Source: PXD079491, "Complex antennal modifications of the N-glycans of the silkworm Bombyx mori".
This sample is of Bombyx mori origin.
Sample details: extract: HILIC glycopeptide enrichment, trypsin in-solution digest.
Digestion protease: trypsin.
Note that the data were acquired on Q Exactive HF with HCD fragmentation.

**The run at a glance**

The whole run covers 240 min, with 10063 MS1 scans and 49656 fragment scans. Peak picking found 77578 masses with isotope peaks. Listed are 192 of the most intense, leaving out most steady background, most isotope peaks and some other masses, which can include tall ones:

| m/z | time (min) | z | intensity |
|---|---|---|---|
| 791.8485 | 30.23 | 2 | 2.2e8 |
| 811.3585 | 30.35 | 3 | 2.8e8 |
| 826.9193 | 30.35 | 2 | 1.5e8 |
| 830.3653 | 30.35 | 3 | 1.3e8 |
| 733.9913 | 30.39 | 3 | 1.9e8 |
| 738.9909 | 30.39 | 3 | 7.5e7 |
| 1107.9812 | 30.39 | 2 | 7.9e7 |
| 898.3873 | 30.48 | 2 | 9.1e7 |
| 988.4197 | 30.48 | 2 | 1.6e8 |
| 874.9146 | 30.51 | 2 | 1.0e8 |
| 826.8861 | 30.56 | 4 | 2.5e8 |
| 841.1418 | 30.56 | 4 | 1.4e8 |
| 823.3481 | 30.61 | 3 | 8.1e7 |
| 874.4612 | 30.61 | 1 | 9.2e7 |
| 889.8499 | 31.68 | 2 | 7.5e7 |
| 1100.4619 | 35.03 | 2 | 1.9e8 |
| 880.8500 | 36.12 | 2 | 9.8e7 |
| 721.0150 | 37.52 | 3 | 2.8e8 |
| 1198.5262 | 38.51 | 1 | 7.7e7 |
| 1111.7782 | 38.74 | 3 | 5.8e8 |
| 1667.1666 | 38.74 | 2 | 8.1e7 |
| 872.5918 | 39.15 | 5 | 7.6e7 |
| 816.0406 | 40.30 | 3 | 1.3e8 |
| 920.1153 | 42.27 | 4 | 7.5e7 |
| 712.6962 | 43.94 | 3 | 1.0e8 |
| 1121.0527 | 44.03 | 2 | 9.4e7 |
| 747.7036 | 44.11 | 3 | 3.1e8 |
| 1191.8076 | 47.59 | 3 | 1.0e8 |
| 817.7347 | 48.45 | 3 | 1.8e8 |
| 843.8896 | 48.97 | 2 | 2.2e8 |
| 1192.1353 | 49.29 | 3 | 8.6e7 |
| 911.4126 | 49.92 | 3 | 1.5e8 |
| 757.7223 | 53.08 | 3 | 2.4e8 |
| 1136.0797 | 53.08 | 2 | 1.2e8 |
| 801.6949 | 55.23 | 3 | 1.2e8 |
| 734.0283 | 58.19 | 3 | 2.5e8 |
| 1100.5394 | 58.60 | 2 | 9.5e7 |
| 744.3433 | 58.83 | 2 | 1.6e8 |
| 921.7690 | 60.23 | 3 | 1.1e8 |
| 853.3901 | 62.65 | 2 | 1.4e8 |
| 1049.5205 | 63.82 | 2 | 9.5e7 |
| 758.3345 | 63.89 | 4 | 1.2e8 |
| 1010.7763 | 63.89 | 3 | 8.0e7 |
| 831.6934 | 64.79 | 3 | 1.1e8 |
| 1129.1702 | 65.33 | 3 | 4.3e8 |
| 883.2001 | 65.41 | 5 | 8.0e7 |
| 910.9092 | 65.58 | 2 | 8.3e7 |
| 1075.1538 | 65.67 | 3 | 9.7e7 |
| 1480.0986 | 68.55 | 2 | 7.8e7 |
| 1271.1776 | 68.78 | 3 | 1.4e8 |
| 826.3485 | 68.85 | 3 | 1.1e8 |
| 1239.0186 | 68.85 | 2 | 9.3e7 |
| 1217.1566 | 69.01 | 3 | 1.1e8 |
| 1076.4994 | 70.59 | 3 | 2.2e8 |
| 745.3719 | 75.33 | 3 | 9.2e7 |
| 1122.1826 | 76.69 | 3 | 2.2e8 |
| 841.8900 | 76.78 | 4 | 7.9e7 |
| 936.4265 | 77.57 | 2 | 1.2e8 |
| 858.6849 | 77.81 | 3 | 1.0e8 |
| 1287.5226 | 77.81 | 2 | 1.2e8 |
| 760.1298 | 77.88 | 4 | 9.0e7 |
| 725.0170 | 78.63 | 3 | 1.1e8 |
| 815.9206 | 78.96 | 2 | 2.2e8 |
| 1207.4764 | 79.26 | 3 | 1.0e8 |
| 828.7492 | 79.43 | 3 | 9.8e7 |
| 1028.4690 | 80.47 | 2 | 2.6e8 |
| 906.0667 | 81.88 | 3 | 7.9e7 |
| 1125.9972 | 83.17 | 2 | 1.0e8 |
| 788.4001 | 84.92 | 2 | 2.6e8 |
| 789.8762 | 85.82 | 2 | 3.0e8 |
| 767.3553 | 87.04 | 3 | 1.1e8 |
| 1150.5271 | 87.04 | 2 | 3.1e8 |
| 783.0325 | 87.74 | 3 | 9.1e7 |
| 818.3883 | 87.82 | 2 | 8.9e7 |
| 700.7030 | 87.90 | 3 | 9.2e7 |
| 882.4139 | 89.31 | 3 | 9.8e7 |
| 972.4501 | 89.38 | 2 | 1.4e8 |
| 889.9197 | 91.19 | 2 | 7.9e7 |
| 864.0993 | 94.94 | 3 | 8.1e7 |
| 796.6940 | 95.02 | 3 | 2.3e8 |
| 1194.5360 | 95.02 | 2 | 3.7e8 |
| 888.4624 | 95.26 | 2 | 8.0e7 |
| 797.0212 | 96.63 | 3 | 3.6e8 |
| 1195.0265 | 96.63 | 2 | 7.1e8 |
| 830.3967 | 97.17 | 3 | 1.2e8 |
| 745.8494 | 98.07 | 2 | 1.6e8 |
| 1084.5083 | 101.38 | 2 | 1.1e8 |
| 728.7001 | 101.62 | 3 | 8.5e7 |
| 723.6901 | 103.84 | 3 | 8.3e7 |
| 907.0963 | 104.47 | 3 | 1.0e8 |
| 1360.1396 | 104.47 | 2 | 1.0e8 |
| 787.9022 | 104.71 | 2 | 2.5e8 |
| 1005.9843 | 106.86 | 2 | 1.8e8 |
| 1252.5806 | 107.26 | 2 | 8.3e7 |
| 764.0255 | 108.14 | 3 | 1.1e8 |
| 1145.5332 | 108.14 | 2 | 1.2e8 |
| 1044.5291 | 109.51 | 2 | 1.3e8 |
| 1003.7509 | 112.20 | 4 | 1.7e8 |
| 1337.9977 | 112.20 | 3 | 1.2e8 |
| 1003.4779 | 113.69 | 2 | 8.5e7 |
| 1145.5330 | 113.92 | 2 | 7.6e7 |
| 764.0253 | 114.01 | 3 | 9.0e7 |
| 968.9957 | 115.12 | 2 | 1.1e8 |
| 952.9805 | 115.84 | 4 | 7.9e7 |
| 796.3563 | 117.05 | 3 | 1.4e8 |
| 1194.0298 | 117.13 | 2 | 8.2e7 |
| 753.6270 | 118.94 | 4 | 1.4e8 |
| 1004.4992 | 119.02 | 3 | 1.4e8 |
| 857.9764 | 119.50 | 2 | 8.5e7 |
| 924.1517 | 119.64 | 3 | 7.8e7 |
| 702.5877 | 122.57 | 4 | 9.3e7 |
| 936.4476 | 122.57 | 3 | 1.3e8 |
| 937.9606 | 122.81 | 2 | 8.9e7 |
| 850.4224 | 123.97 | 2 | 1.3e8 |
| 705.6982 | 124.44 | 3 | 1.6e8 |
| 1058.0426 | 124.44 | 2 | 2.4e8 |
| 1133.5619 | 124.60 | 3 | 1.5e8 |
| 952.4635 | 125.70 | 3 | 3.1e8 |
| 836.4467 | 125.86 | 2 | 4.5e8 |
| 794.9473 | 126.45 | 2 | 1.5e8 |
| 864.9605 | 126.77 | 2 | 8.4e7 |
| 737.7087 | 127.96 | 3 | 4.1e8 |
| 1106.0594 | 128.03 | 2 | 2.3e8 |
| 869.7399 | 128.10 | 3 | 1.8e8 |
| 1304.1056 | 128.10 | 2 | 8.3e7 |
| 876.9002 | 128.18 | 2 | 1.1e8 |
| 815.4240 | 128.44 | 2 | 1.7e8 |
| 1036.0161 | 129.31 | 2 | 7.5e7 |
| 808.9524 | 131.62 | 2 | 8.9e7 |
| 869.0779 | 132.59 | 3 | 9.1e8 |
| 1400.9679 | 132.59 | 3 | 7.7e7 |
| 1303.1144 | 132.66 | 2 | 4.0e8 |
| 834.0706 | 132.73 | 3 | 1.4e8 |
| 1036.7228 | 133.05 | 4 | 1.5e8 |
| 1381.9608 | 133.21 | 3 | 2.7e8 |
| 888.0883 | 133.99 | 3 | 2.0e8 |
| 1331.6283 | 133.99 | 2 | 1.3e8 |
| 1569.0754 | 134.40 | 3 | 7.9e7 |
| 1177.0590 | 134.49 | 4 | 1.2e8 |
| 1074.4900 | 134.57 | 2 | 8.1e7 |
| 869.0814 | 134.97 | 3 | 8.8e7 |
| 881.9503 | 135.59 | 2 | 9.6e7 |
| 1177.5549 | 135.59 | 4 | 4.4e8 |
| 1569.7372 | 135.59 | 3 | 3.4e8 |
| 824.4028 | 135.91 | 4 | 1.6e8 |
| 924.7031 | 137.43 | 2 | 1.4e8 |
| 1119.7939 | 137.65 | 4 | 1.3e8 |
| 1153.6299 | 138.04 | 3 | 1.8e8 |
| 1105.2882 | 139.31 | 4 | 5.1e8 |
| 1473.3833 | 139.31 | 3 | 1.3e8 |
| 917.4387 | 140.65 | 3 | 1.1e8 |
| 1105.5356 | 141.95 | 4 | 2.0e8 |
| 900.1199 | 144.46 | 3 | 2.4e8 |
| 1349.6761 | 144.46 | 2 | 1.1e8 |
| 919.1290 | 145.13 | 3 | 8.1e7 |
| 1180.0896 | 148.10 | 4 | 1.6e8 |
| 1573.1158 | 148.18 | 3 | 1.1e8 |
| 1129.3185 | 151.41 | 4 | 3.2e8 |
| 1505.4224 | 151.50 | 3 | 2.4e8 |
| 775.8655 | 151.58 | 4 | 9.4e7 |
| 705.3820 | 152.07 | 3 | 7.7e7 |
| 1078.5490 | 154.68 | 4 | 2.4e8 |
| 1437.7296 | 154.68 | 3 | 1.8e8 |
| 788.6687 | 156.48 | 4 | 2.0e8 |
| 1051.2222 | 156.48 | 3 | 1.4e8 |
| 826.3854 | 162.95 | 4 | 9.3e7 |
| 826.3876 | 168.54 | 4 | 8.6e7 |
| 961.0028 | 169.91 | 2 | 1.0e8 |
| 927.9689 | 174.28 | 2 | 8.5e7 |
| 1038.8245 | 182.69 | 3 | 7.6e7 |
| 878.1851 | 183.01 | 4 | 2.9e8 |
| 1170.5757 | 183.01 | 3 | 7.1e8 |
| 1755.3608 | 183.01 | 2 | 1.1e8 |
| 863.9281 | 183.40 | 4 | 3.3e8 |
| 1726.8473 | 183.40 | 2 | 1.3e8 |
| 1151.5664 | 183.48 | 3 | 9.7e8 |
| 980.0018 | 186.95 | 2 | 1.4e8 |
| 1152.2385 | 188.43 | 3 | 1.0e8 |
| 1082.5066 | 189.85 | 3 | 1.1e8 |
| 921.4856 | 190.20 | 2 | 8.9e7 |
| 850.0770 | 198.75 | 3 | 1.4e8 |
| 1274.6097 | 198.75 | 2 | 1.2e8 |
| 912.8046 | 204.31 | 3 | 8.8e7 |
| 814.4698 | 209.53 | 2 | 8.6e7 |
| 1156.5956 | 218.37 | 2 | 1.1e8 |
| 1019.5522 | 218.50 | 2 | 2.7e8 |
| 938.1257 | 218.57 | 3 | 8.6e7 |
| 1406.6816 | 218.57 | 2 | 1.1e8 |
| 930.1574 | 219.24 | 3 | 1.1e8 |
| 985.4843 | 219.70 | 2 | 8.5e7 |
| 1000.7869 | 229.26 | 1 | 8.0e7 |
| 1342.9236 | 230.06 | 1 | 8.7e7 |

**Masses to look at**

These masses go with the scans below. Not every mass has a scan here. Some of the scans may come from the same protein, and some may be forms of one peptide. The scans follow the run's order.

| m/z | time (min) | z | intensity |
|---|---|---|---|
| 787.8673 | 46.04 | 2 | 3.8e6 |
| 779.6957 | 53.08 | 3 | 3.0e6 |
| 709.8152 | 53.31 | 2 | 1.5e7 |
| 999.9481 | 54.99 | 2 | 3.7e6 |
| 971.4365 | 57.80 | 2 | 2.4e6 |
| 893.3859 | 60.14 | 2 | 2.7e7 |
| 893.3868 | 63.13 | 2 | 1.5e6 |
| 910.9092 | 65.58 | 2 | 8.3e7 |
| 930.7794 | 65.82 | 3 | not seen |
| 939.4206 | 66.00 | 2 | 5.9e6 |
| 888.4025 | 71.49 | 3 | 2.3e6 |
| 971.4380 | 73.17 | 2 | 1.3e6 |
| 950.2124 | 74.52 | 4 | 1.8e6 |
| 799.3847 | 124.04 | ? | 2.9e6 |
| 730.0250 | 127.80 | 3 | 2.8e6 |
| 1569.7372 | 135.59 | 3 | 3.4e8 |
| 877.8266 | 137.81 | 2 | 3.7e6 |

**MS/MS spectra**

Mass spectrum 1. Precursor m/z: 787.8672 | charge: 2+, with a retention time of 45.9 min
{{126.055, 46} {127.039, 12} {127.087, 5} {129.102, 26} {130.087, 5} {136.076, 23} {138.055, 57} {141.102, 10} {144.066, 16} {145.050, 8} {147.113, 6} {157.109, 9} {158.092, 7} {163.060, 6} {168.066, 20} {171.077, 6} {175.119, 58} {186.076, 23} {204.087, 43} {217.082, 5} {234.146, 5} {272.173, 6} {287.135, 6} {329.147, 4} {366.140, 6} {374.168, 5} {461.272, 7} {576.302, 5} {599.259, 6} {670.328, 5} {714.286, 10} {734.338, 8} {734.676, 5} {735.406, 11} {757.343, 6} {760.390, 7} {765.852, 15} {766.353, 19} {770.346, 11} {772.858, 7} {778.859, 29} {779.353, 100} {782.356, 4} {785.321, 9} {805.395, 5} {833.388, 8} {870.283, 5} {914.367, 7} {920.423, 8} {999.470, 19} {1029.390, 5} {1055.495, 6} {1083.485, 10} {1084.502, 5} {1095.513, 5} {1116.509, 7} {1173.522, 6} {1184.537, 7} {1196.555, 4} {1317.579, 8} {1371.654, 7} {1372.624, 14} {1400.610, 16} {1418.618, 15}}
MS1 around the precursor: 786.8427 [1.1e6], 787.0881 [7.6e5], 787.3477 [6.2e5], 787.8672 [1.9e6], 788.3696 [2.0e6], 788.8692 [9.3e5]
Match: RTGSGPGGYSYTSER 99%
Source protein: Uncharacterized protein (100216499, B7U2V3)
Fragment annotation:
y1	175.119
y11	1173.522
y13	1317.579
y14	1418.618
b8	670.328
b9	833.388
b10	920.423
b11	1083.485
b12	1184.537
b14	1400.610
y1-H2O	157.109
y1-NH3	158.092
y2-NH3	287.135
y3-NH3	374.168
a9	805.395
a11	1055.495
a14	1372.624
parent-H2O 2+	778.859
parent-NH3 2+	779.353
imm(Y)	136.076

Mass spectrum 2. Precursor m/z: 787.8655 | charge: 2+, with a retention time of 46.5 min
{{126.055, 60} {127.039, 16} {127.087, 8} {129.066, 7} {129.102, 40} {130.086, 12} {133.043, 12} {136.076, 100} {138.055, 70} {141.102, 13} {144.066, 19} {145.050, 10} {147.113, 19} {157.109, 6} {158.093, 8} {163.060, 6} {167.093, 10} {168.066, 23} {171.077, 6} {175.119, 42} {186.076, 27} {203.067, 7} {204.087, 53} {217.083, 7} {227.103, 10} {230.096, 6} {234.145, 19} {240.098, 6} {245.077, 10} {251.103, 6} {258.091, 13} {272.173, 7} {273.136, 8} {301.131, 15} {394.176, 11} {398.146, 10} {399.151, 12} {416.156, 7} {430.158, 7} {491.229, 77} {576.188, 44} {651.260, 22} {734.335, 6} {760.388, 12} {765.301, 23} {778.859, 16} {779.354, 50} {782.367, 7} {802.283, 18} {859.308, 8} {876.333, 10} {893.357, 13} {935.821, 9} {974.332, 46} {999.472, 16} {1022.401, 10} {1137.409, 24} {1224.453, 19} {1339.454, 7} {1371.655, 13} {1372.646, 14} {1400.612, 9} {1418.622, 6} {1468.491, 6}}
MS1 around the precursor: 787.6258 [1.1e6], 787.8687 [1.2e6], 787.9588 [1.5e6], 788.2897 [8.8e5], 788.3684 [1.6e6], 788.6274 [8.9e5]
The same precursor as scan 1. Recurring here: that scan's b14, y1 and y14.
Match: RTGSGPGGYSYTSER 60%
Source protein: Uncharacterized protein (100216499, B7U2V3), if the peptide is right
Fragment annotation:
y1	175.119
y14	1418.622
b14	1400.612
y1-H2O	157.109
y1-NH3	158.093
parent-H2O 2+	778.859
parent-NH3 2+	779.354
imm(Y)	136.076

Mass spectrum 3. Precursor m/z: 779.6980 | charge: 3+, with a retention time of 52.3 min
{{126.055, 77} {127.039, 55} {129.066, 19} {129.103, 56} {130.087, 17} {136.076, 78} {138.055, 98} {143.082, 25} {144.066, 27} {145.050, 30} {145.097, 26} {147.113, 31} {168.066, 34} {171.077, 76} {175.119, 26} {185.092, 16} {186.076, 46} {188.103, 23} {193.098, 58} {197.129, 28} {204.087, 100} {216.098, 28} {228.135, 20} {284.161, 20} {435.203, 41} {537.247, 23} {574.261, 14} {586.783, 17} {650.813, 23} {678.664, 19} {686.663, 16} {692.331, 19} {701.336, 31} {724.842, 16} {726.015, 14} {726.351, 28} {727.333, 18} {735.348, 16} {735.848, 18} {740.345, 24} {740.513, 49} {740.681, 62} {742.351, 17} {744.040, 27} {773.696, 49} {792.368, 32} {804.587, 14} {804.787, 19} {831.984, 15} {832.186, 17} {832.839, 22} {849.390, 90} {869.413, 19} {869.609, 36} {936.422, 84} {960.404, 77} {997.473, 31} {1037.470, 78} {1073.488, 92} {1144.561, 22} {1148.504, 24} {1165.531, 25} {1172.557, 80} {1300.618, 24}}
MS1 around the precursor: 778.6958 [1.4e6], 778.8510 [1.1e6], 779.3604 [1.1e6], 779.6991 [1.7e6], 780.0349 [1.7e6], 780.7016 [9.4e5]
Match: NTNTDREEIVQTSGGSNVC(+57.02)QK 99%
Source protein: Uncharacterized protein (A0A8R2GAR7)
Fragment annotation:
y1	147.113
y3	435.203
y6	735.348
y7	792.368
y8	849.390
y9	936.422
y10	1037.470
y11	1165.531
b2	216.098
b8	960.404
b9	1073.488
b9 2+	537.247
b10	1172.557
b10 2+	586.783
b11	1300.618
b11 2+	650.813
b12 2+	701.336
y1-H2O	129.103
y1-NH3	130.087
y11-NH3	1148.504
y11-H2O 2+	574.261
b12-H2O 2+	692.331
b13-H2O 2+	735.848
a2	188.103
a10	1144.561
parent-H2O 3+	773.696
int(VQ)	228.135

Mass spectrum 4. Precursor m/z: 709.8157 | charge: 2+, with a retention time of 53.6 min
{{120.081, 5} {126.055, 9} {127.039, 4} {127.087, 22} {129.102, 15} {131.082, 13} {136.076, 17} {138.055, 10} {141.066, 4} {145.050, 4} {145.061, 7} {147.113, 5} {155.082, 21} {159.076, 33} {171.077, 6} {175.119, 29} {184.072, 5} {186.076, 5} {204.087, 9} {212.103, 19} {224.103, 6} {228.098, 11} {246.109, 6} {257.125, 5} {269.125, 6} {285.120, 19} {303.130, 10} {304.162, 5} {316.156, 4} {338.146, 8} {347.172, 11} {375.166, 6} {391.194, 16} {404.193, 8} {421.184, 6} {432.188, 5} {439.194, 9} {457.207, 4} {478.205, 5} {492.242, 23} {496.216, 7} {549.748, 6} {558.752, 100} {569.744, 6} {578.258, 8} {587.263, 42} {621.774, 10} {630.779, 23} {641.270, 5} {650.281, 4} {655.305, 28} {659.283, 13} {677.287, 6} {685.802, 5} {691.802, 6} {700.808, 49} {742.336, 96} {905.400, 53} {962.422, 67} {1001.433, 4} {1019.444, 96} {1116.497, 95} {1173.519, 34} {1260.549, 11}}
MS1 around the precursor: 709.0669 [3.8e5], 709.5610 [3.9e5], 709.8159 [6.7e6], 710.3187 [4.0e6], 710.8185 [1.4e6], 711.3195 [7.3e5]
Compared with scan 1, the neutral mass is about 156.10 Da lighter. The peaks in common include that scan's y1 and y11. Shifted by that mass: that scan's b9 to 677.287 (b8 here).
Match: TGSGPGGYSYTSER 99%
Source protein: Uncharacterized protein (100216499, B7U2V3)
Fragment annotation:
y1	175.119
y2	304.162
y3	391.194
y4	492.242
y5	655.305
y6	742.336
y7	905.400
y8	962.422
y9	1019.444
y10	1116.497
y10 2+	558.752
y11	1173.519
y11 2+	587.263
y12	1260.549
y12 2+	630.779
y13 2+	659.283
b2	159.076
b3	246.109
b4	303.130
b6	457.207
b8	677.287
y9-H2O	1001.433
y10-H2O 2+	549.748
y11-H2O 2+	578.258
y12-H2O 2+	621.774
y13-H2O 2+	650.281
b2-H2O	141.066
b3-H2O	228.098
b4-H2O	285.120
b6-H2O	439.194
b7-H2O	496.216
a2	131.082
parent-H2O 2+	700.808
int(GP-CO)	127.087
int(GS)	145.061
int(GP)	155.082
int(GPG)	212.103
int(GPGG)	269.125
int(PGGY)	375.166
imm(Y)	136.076

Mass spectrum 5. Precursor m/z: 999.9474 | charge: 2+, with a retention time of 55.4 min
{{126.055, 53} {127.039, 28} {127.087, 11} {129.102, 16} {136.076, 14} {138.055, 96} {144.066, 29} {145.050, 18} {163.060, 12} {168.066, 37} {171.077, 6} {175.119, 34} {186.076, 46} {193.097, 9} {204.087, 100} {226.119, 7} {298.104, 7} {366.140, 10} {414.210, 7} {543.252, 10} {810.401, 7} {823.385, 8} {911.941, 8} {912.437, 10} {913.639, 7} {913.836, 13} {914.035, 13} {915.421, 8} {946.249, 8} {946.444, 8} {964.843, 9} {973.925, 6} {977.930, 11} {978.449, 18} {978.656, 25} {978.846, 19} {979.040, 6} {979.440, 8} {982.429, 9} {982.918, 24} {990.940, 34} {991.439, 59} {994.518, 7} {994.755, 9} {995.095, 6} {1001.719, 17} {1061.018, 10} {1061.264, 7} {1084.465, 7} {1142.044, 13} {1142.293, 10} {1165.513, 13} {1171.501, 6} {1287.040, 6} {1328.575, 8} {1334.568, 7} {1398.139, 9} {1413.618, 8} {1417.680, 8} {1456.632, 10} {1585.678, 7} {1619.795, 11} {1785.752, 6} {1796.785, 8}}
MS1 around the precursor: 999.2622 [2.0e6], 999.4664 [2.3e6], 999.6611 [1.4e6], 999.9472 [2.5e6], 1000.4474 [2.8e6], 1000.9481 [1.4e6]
Match: (+57.02)-RAEEQYSYSYSSTSQR 65%
Source protein: Uncharacterized protein (100216499, B7U2V3), if the peptide is right
Fragment annotation:
y1	175.119
y8	915.421
y10	1165.513
y11	1328.575
y12	1456.632
y13	1585.678
y15	1785.752
b3	414.210
b4	543.252
b8	1084.465
b9	1171.501
b10	1334.568
parent-H2O 2+	990.940
parent-NH3 2+	991.439
imm(Y)	136.076

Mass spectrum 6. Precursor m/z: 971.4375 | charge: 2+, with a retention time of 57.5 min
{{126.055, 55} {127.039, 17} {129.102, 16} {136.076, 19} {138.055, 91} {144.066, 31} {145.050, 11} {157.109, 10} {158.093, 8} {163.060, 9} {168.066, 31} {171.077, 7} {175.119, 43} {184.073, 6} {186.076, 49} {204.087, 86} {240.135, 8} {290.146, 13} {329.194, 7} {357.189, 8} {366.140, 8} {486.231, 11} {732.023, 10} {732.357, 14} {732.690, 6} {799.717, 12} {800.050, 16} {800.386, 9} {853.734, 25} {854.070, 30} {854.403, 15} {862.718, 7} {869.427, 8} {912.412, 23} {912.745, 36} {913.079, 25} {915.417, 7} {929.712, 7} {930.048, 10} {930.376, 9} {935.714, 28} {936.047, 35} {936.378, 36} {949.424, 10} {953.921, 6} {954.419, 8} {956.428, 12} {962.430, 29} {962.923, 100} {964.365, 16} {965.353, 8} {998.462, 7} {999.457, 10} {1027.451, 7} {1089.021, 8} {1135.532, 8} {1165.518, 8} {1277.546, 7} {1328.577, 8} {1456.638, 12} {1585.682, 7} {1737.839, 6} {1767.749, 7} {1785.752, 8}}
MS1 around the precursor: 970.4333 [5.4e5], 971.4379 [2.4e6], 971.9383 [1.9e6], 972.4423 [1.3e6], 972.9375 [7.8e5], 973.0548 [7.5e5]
Match: RAEEQYSYSYSSTSQR 99%
Source protein: Uncharacterized protein (100216499, B7U2V3)
Fragment annotation:
y1	175.119
y8	915.417
y10	1165.518
y11	1328.577
y12	1456.638
y13	1585.682
y15	1785.752
b3	357.189
b4	486.231
b8	1027.451
b10	1277.546
b15	1767.749
y1-H2O	157.109
y1-NH3	158.093
a3	329.194
a8	999.457
parent-H2O 2+	962.430
parent-NH3 2+	962.923
imm(Y)	136.076

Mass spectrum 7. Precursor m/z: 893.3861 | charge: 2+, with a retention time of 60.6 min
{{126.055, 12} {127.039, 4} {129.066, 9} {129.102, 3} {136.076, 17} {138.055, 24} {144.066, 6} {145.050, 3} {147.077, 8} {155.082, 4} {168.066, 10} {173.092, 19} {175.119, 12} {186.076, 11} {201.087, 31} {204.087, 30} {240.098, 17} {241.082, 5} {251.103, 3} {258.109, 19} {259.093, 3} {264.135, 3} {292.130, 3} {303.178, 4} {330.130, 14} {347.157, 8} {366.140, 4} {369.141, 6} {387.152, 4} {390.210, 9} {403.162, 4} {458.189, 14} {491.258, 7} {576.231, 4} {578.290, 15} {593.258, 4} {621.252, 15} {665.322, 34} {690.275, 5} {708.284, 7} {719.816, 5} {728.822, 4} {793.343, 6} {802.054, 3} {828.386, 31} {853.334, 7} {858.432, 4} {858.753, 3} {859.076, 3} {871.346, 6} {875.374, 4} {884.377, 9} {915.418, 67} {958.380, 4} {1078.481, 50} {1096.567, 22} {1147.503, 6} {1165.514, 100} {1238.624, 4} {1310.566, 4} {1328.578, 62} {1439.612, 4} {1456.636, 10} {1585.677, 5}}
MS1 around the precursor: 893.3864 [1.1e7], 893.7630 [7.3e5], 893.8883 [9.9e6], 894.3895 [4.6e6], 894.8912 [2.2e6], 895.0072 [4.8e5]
Compared with scan 6, the neutral mass is about 156.10 Da lighter. Recurring here: scan 6's y1, y8, y10, y11, y12 and y13. Moved by the same mass: scan 6's b3 to 201.087 (b2 here), b4 to 330.130 (b3 here), b8 to 871.346 (b7 here).
Match: AEEQYSYSYSSTSQR 99%
Source protein: Uncharacterized protein (100216499, B7U2V3)
Fragment annotation:
y1	175.119
y2	303.178
y3	390.210
y4	491.258
y5	578.290
y6	665.322
y7	828.386
y8	915.418
y9	1078.481
y10	1165.514
y11	1328.578
y12	1456.636
y12 2+	728.822
y13	1585.677
y13 2+	793.343
b2	201.087
b3	330.130
b4	458.189
b5	621.252
b6	708.284
b7	871.346
b8	958.380
y10-H2O	1147.503
y11-H2O	1310.566
y12-NH3	1439.612
y12-H2O 2+	719.816
b6-H2O	690.275
b7-H2O	853.334
a2	173.092
a5	593.258
parent-H2O 2+	884.377
int(EQ-H2O)	240.098
int(EE-H2O)	241.082
int(YS)	251.103
int(EQ)	258.109
int(EE)	259.093
int(QY-CO)	264.135
int(QY)	292.130
int(EEQ-H2O)	369.141
int(EEQ)	387.152
imm(Y)	136.076

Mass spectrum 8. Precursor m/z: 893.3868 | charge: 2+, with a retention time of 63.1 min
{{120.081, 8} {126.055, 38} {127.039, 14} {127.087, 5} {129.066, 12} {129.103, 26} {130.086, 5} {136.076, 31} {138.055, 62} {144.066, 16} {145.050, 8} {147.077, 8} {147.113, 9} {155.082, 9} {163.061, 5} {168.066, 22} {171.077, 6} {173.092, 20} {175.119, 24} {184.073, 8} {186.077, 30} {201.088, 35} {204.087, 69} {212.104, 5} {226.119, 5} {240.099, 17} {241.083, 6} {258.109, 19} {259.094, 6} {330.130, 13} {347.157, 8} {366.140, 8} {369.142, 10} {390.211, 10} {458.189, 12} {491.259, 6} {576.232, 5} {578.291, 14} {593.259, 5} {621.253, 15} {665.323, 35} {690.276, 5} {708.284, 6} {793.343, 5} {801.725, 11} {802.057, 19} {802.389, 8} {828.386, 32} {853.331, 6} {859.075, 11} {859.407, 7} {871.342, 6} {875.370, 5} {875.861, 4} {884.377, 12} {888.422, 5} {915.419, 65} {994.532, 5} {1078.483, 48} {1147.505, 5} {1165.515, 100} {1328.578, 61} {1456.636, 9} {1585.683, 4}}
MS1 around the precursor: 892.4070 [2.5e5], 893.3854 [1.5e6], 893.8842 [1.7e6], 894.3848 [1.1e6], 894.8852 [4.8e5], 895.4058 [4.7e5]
Same precursor as scan 7, but 3 min later. Recurring here: scan 7's y7, y8, y9, y10, y11, y12, y13 and y13 2+.
Match: AEEQYSYSYSSTSQR 99%
Source protein: Uncharacterized protein (100216499, B7U2V3)
Fragment annotation:
y1	175.119
y3	390.211
y4	491.259
y5	578.291
y6	665.323
y7	828.386
y8	915.419
y9	1078.483
y10	1165.515
y11	1328.578
y12	1456.636
y13	1585.683
y13 2+	793.343
b2	201.088
b3	330.130
b4	458.189
b5	621.253
b6	708.284
b7	871.342
y10-H2O	1147.505
b6-H2O	690.276
b7-H2O	853.331
a2	173.092
a5	593.259
parent-H2O 2+	884.377
int(EQ-H2O)	240.099
int(EE-H2O)	241.083
int(EQ)	258.109
int(EE)	259.094
imm(Y)	136.076

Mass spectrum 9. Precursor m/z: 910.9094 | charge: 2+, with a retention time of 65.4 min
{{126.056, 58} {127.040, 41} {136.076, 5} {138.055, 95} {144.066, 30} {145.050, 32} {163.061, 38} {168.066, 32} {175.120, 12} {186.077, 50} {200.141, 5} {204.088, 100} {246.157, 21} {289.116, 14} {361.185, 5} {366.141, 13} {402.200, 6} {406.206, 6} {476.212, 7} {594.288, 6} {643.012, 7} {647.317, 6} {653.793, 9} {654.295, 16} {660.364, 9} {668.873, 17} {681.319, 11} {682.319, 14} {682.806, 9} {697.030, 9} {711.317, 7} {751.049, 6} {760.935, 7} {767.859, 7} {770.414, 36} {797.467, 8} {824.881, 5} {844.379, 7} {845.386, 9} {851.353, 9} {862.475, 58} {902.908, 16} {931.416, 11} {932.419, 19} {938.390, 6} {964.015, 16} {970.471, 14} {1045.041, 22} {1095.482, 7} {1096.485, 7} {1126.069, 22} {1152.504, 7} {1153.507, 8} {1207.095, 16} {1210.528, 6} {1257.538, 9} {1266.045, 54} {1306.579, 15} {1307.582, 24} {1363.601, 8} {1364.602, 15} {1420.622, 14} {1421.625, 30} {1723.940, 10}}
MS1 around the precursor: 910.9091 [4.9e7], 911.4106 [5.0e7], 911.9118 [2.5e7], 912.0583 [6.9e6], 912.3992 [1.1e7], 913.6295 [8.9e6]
Match: SSNLGGPGGYSYSSTSSGR 90%
Source protein: Uncharacterized protein (100216499, B7U2V3)
Fragment annotation:
y1	175.120
y4	406.206
y6	594.288
y7	681.319
y8	844.379
y9	931.416
b3	289.116
b4	402.200
imm(Y)	136.076

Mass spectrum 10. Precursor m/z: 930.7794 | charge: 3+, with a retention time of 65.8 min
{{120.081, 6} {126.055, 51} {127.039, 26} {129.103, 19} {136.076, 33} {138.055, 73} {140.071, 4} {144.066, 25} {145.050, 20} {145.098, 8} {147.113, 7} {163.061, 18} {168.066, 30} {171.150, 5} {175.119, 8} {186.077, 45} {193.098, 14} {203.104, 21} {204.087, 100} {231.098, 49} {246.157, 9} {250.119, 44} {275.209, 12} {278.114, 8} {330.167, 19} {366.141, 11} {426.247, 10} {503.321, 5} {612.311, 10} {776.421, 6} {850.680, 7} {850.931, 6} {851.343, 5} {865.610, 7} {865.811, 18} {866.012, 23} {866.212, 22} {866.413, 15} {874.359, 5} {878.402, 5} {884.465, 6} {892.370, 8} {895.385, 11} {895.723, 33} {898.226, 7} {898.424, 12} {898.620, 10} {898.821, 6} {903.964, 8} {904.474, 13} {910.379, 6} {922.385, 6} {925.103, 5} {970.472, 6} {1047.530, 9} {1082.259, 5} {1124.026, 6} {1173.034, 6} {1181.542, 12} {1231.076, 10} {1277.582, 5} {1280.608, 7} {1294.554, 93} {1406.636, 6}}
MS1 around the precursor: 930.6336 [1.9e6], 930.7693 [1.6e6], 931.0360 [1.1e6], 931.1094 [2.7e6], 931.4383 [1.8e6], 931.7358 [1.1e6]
Match: TEVVDNQEQNKVEEDEQSADIDKK 90%
Source protein: Enolase-phosphatase E1 (A0A8R2R8M9)
Fragment annotation:
y1	147.113
y2	275.209
y4	503.321
y7	776.421
y8	904.474
y11	1277.582
y12	1406.636
y19 2+	1124.026
y20 2+	1181.542
y21 2+	1231.076
y22 2+	1280.608
b2	231.098
b3	330.167
y1-H2O	129.103
y20-NH3 2+	1173.034
a2	203.104
parent-NH3 3+	925.103

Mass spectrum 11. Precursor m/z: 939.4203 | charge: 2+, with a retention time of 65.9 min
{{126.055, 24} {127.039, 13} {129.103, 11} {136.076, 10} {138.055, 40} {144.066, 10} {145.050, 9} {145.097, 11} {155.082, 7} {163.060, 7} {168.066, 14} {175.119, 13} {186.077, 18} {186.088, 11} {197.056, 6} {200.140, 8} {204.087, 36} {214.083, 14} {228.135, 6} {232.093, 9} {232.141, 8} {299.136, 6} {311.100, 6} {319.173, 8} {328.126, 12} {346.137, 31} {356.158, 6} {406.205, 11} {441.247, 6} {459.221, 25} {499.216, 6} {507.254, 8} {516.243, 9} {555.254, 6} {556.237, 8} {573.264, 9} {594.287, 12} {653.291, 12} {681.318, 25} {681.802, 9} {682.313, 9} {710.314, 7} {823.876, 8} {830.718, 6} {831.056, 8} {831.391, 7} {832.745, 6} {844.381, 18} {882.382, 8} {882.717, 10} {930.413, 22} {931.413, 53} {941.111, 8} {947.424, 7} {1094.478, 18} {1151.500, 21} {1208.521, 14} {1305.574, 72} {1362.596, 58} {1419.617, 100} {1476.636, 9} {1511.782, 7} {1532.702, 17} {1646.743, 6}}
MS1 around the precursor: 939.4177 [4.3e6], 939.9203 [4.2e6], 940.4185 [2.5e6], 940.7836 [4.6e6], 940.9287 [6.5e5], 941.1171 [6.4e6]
Match: unidentified

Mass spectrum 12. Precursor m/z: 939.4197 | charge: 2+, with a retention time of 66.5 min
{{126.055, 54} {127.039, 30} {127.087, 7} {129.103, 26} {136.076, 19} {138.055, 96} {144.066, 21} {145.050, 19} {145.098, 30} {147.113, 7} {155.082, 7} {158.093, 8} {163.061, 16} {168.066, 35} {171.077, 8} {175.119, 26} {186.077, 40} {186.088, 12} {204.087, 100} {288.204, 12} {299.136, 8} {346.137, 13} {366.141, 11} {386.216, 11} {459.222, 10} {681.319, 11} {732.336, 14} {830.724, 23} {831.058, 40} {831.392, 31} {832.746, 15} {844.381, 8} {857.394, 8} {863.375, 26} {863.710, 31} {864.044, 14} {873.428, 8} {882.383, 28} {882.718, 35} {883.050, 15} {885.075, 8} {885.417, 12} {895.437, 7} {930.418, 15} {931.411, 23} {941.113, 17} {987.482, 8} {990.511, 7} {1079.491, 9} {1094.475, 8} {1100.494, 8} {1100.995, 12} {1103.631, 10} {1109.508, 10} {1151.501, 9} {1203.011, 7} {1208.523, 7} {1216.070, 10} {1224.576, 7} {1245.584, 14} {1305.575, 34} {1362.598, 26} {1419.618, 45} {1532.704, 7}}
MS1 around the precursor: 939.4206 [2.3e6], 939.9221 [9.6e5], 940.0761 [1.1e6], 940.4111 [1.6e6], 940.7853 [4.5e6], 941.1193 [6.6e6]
Relative to scan 9, this peptide measures about 57.02 Da heavier. Shared peaks include scan 9's y1, y7, y8 and y9. Moved by the same mass: scan 9's b3 to 346.137, b4 to 459.222.
Match: (+57.02)-SSNLGGPGGYSYSSTSSGR 65%
Source protein: Uncharacterized protein (100216499, B7U2V3), if the peptide is right
Fragment annotation:
y1	175.119
y7	681.319
y8	844.381
y9	931.411
y10	1094.475
y11	1151.501
y12	1208.523
y13	1305.575
y14	1362.598
y15	1419.618
y16	1532.704
b3	346.137
b4	459.222
y1-NH3	158.093
parent-H2O 2+	930.418
imm(Y)	136.076

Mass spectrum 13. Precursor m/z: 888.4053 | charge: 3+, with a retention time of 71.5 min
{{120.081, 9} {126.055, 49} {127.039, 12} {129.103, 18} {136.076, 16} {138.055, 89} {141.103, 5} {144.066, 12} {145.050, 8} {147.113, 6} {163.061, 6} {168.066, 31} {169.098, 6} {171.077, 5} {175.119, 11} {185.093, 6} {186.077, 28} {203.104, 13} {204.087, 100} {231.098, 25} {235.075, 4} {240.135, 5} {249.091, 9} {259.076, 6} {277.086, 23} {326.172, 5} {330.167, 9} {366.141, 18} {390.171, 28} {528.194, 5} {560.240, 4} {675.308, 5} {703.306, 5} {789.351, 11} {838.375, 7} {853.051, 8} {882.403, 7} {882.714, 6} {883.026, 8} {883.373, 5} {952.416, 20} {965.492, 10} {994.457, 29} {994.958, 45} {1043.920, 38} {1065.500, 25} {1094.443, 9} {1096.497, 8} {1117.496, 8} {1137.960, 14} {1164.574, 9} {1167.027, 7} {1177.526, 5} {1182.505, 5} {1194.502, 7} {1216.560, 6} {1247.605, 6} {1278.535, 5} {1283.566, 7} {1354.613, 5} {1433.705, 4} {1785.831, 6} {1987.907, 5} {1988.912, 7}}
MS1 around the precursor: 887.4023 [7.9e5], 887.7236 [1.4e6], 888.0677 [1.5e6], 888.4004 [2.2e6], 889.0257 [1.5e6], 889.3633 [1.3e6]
Match: TEVVDNQEQNKVEEDEQSADIDK as its M+1 isotope 60%
Source protein: Enolase-phosphatase E1 (A0A8R2R8M9), if the peptide is right
Fragment annotation:
y1	147.113
y11	1278.535
y19 2+	1117.496
y20 2+	1167.027
y21 2+	1216.560
b2	231.098
b3	330.167
y1-H2O	129.103
a2	203.104
parent-NH3 3+	882.403

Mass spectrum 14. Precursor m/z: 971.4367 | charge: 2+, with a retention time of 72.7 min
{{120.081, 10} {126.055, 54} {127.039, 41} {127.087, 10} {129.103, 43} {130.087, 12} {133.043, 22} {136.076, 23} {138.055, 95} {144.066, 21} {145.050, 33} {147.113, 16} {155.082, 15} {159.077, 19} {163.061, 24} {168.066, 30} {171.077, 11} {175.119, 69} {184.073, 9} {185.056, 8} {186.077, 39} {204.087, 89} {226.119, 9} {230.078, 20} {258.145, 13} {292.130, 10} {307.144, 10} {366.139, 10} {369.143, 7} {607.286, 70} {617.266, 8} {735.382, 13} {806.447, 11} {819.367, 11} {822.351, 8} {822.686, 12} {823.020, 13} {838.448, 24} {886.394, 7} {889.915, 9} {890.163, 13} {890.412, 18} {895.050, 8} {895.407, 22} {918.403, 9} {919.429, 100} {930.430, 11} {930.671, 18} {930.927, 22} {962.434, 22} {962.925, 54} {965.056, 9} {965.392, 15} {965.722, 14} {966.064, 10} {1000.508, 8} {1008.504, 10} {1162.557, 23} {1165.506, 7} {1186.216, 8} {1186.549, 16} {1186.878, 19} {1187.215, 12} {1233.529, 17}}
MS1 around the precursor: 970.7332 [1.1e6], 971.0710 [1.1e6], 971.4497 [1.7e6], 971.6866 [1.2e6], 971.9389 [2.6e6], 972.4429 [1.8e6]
Match: RAEEQYSYSYSSTSQR 60%
Source protein: Uncharacterized protein (100216499, B7U2V3), if the peptide is right
Fragment annotation:
y1	175.119
y10	1165.506
parent-H2O 2+	962.434
parent-NH3 2+	962.925
imm(Y)	136.076

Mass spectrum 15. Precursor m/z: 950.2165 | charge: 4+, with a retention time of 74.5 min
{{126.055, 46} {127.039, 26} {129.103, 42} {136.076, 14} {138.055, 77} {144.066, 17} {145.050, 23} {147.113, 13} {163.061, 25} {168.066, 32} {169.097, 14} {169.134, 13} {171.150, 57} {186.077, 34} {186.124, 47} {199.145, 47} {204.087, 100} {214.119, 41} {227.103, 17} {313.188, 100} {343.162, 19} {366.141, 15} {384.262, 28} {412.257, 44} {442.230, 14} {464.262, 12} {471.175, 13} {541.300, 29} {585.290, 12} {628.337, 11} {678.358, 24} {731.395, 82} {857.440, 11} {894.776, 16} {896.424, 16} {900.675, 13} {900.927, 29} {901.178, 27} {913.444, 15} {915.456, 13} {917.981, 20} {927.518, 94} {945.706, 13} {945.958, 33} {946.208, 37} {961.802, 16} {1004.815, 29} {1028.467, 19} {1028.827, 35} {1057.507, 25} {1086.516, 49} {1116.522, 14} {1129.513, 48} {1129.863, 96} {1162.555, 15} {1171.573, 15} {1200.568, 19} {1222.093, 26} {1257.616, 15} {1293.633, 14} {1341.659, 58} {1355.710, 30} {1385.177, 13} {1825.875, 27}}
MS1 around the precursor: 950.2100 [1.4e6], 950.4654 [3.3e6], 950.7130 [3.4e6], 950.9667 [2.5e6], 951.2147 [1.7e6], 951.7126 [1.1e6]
Match: VVNVESSAENSPAATTDATKPDEEPETTPVPEETKK 90%
Source protein: BTB domain-containing protein (A0A8R2ANV9)
Fragment annotation:
y1	147.113
y6	731.395
y8	927.518
y8 2+	464.262
y12	1355.710
y12 2+	678.358
y16	1825.875
y16 2+	913.444
y21 2+	1171.573
y22 2+	1222.093
y23 2+	1257.616
y25 2+	1341.659
y25 3+	894.776
y26 2+	1385.177
y27 3+	961.802
y28 3+	1004.815
y30 3+	1057.507
y31 3+	1086.516
y33 3+	1162.555
y34 3+	1200.568
y34 4+	900.675
b2	199.145
b3	313.188
b4	412.257
b5	541.300
b6	628.337
b11	1116.522
y1-H2O	129.103
a2	171.150
a4	384.262
parent-H2O 4+	945.706
parent-NH3 4+	945.958
int(PA)	169.097
int(VN-CO)	186.124
int(VN)	214.119
int(EP)	227.103
int(NVE)	343.162
int(VNVE)	442.230
int(PDEE)	471.175
int(PEETK)	585.290
y34 4+ iso1	900.927
y34 4+ iso2	901.178
parent-NH3 4+ iso1	946.208

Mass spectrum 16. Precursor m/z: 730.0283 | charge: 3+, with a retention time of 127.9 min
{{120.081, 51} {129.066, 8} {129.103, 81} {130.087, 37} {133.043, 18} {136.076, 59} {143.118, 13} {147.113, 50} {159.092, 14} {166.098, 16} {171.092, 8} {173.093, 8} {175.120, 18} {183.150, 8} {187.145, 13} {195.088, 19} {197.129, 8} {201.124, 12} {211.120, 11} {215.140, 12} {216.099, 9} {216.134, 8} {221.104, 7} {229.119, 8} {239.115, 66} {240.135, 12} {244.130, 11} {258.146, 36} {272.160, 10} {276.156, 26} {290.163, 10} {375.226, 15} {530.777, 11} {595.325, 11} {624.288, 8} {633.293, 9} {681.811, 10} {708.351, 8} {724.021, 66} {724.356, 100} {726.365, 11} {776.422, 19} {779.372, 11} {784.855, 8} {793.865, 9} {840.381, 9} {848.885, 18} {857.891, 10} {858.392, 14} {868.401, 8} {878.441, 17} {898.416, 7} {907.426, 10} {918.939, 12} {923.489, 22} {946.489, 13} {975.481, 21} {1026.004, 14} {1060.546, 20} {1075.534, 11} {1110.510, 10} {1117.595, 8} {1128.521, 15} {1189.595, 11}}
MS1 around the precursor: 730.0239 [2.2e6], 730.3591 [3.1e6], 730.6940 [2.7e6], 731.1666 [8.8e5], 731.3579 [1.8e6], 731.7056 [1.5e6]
Match: HTLTAAMC(+57.02)LEHFSSQVVEK 99%
Source protein: Actin-related protein 2/3 complex subunit 4 (Q1HPT2)
Fragment annotation:
y1	147.113
y2	276.156
y3	375.226
y7	776.422
y8	923.489
y9	1060.546
y9 2+	530.777
y10	1189.595
y16 2+	918.939
y17 2+	975.481
y18 2+	1026.004
b2	239.115
b6	595.325
b7	726.365
b10	1128.521
b11 2+	633.293
b14 2+	793.865
b15 2+	857.891
b16 2+	907.426
y1-H2O	129.103
y1-NH3	130.087
y2-H2O	258.146
b2-H2O	221.104
b7-H2O	708.351
b10-H2O	1110.510
b11-H2O 2+	624.288
b14-H2O 2+	784.855
b15-H2O 2+	848.885
b16-H2O 2+	898.416
a2	211.120
parent-H2O 3+	724.021
parent-NH3 3+	724.356
int(TA)	173.093
int(TL-CO)	187.145
int(TL-H2O)	197.129
int(VE-CO)	201.124
int(TL)	215.140
int(SQ)	216.099
int(VE)	229.119
int(TAA)	244.130
imm(F)	120.081
imm(C(cam))	133.043
b15 2+ iso1	858.392

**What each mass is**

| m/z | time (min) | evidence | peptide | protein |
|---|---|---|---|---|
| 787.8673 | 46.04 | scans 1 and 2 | RTGSGPGGYSYTSER | Uncharacterized protein (B7U2V3) |
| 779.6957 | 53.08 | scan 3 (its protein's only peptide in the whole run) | NTNTDREEIVQTSGGSNVC(+57.02)QK | Uncharacterized protein (A0A8R2GAR7) (rests on one peptide) |
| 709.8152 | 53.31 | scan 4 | TGSGPGGYSYTSER | Uncharacterized protein (B7U2V3) |
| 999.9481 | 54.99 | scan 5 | (+57.02)-RAEEQYSYSYSSTSQR (uncertain) | Uncharacterized protein (B7U2V3), if the peptide is right |
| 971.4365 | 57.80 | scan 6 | RAEEQYSYSYSSTSQR | Uncharacterized protein (B7U2V3) |
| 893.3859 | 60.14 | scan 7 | AEEQYSYSYSSTSQR | Uncharacterized protein (B7U2V3) |
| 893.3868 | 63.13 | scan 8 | AEEQYSYSYSSTSQR | Uncharacterized protein (B7U2V3) |
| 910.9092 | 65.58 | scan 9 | SSNLGGPGGYSYSSTSSGR | Uncharacterized protein (B7U2V3) |
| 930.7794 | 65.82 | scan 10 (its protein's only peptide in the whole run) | TEVVDNQEQNKVEEDEQSADIDKK | Enolase-phosphatase E1 (A0A8R2R8M9) (rests on one peptide) |
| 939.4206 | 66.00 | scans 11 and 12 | (+57.02)-SSNLGGPGGYSYSSTSSGR (uncertain) | Uncharacterized protein (B7U2V3), if the peptide is right |
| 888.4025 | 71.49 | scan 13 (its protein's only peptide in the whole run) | TEVVDNQEQNKVEEDEQSADIDK as its M+1 isotope (uncertain) | Enolase-phosphatase E1 (A0A8R2R8M9), if the peptide is right (rests on one peptide) |
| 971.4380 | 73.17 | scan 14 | RAEEQYSYSYSSTSQR (uncertain) | Uncharacterized protein (B7U2V3), if the peptide is right |
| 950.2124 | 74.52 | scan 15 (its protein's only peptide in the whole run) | VVNVESSAENSPAATTDATKPDEEPETTPVPEETKK | BTB domain-containing protein (A0A8R2ANV9) (rests on one peptide) |
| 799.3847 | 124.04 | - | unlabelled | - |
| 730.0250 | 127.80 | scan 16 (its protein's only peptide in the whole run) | HTLTAAMC(+57.02)LEHFSSQVVEK | Actin-related protein 2/3 complex subunit 4 (Q1HPT2) (rests on one peptide) |
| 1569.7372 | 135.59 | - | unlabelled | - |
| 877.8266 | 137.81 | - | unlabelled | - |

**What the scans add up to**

- Scans 1, 4, 6, 7, 8 and 9: 5 peptides of Uncharacterized protein (100216499, B7U2V3). These scans cover residues 38-53 and 72-105 of its 119 residues. Scans 2, 5, 12 and 14 may belong here too.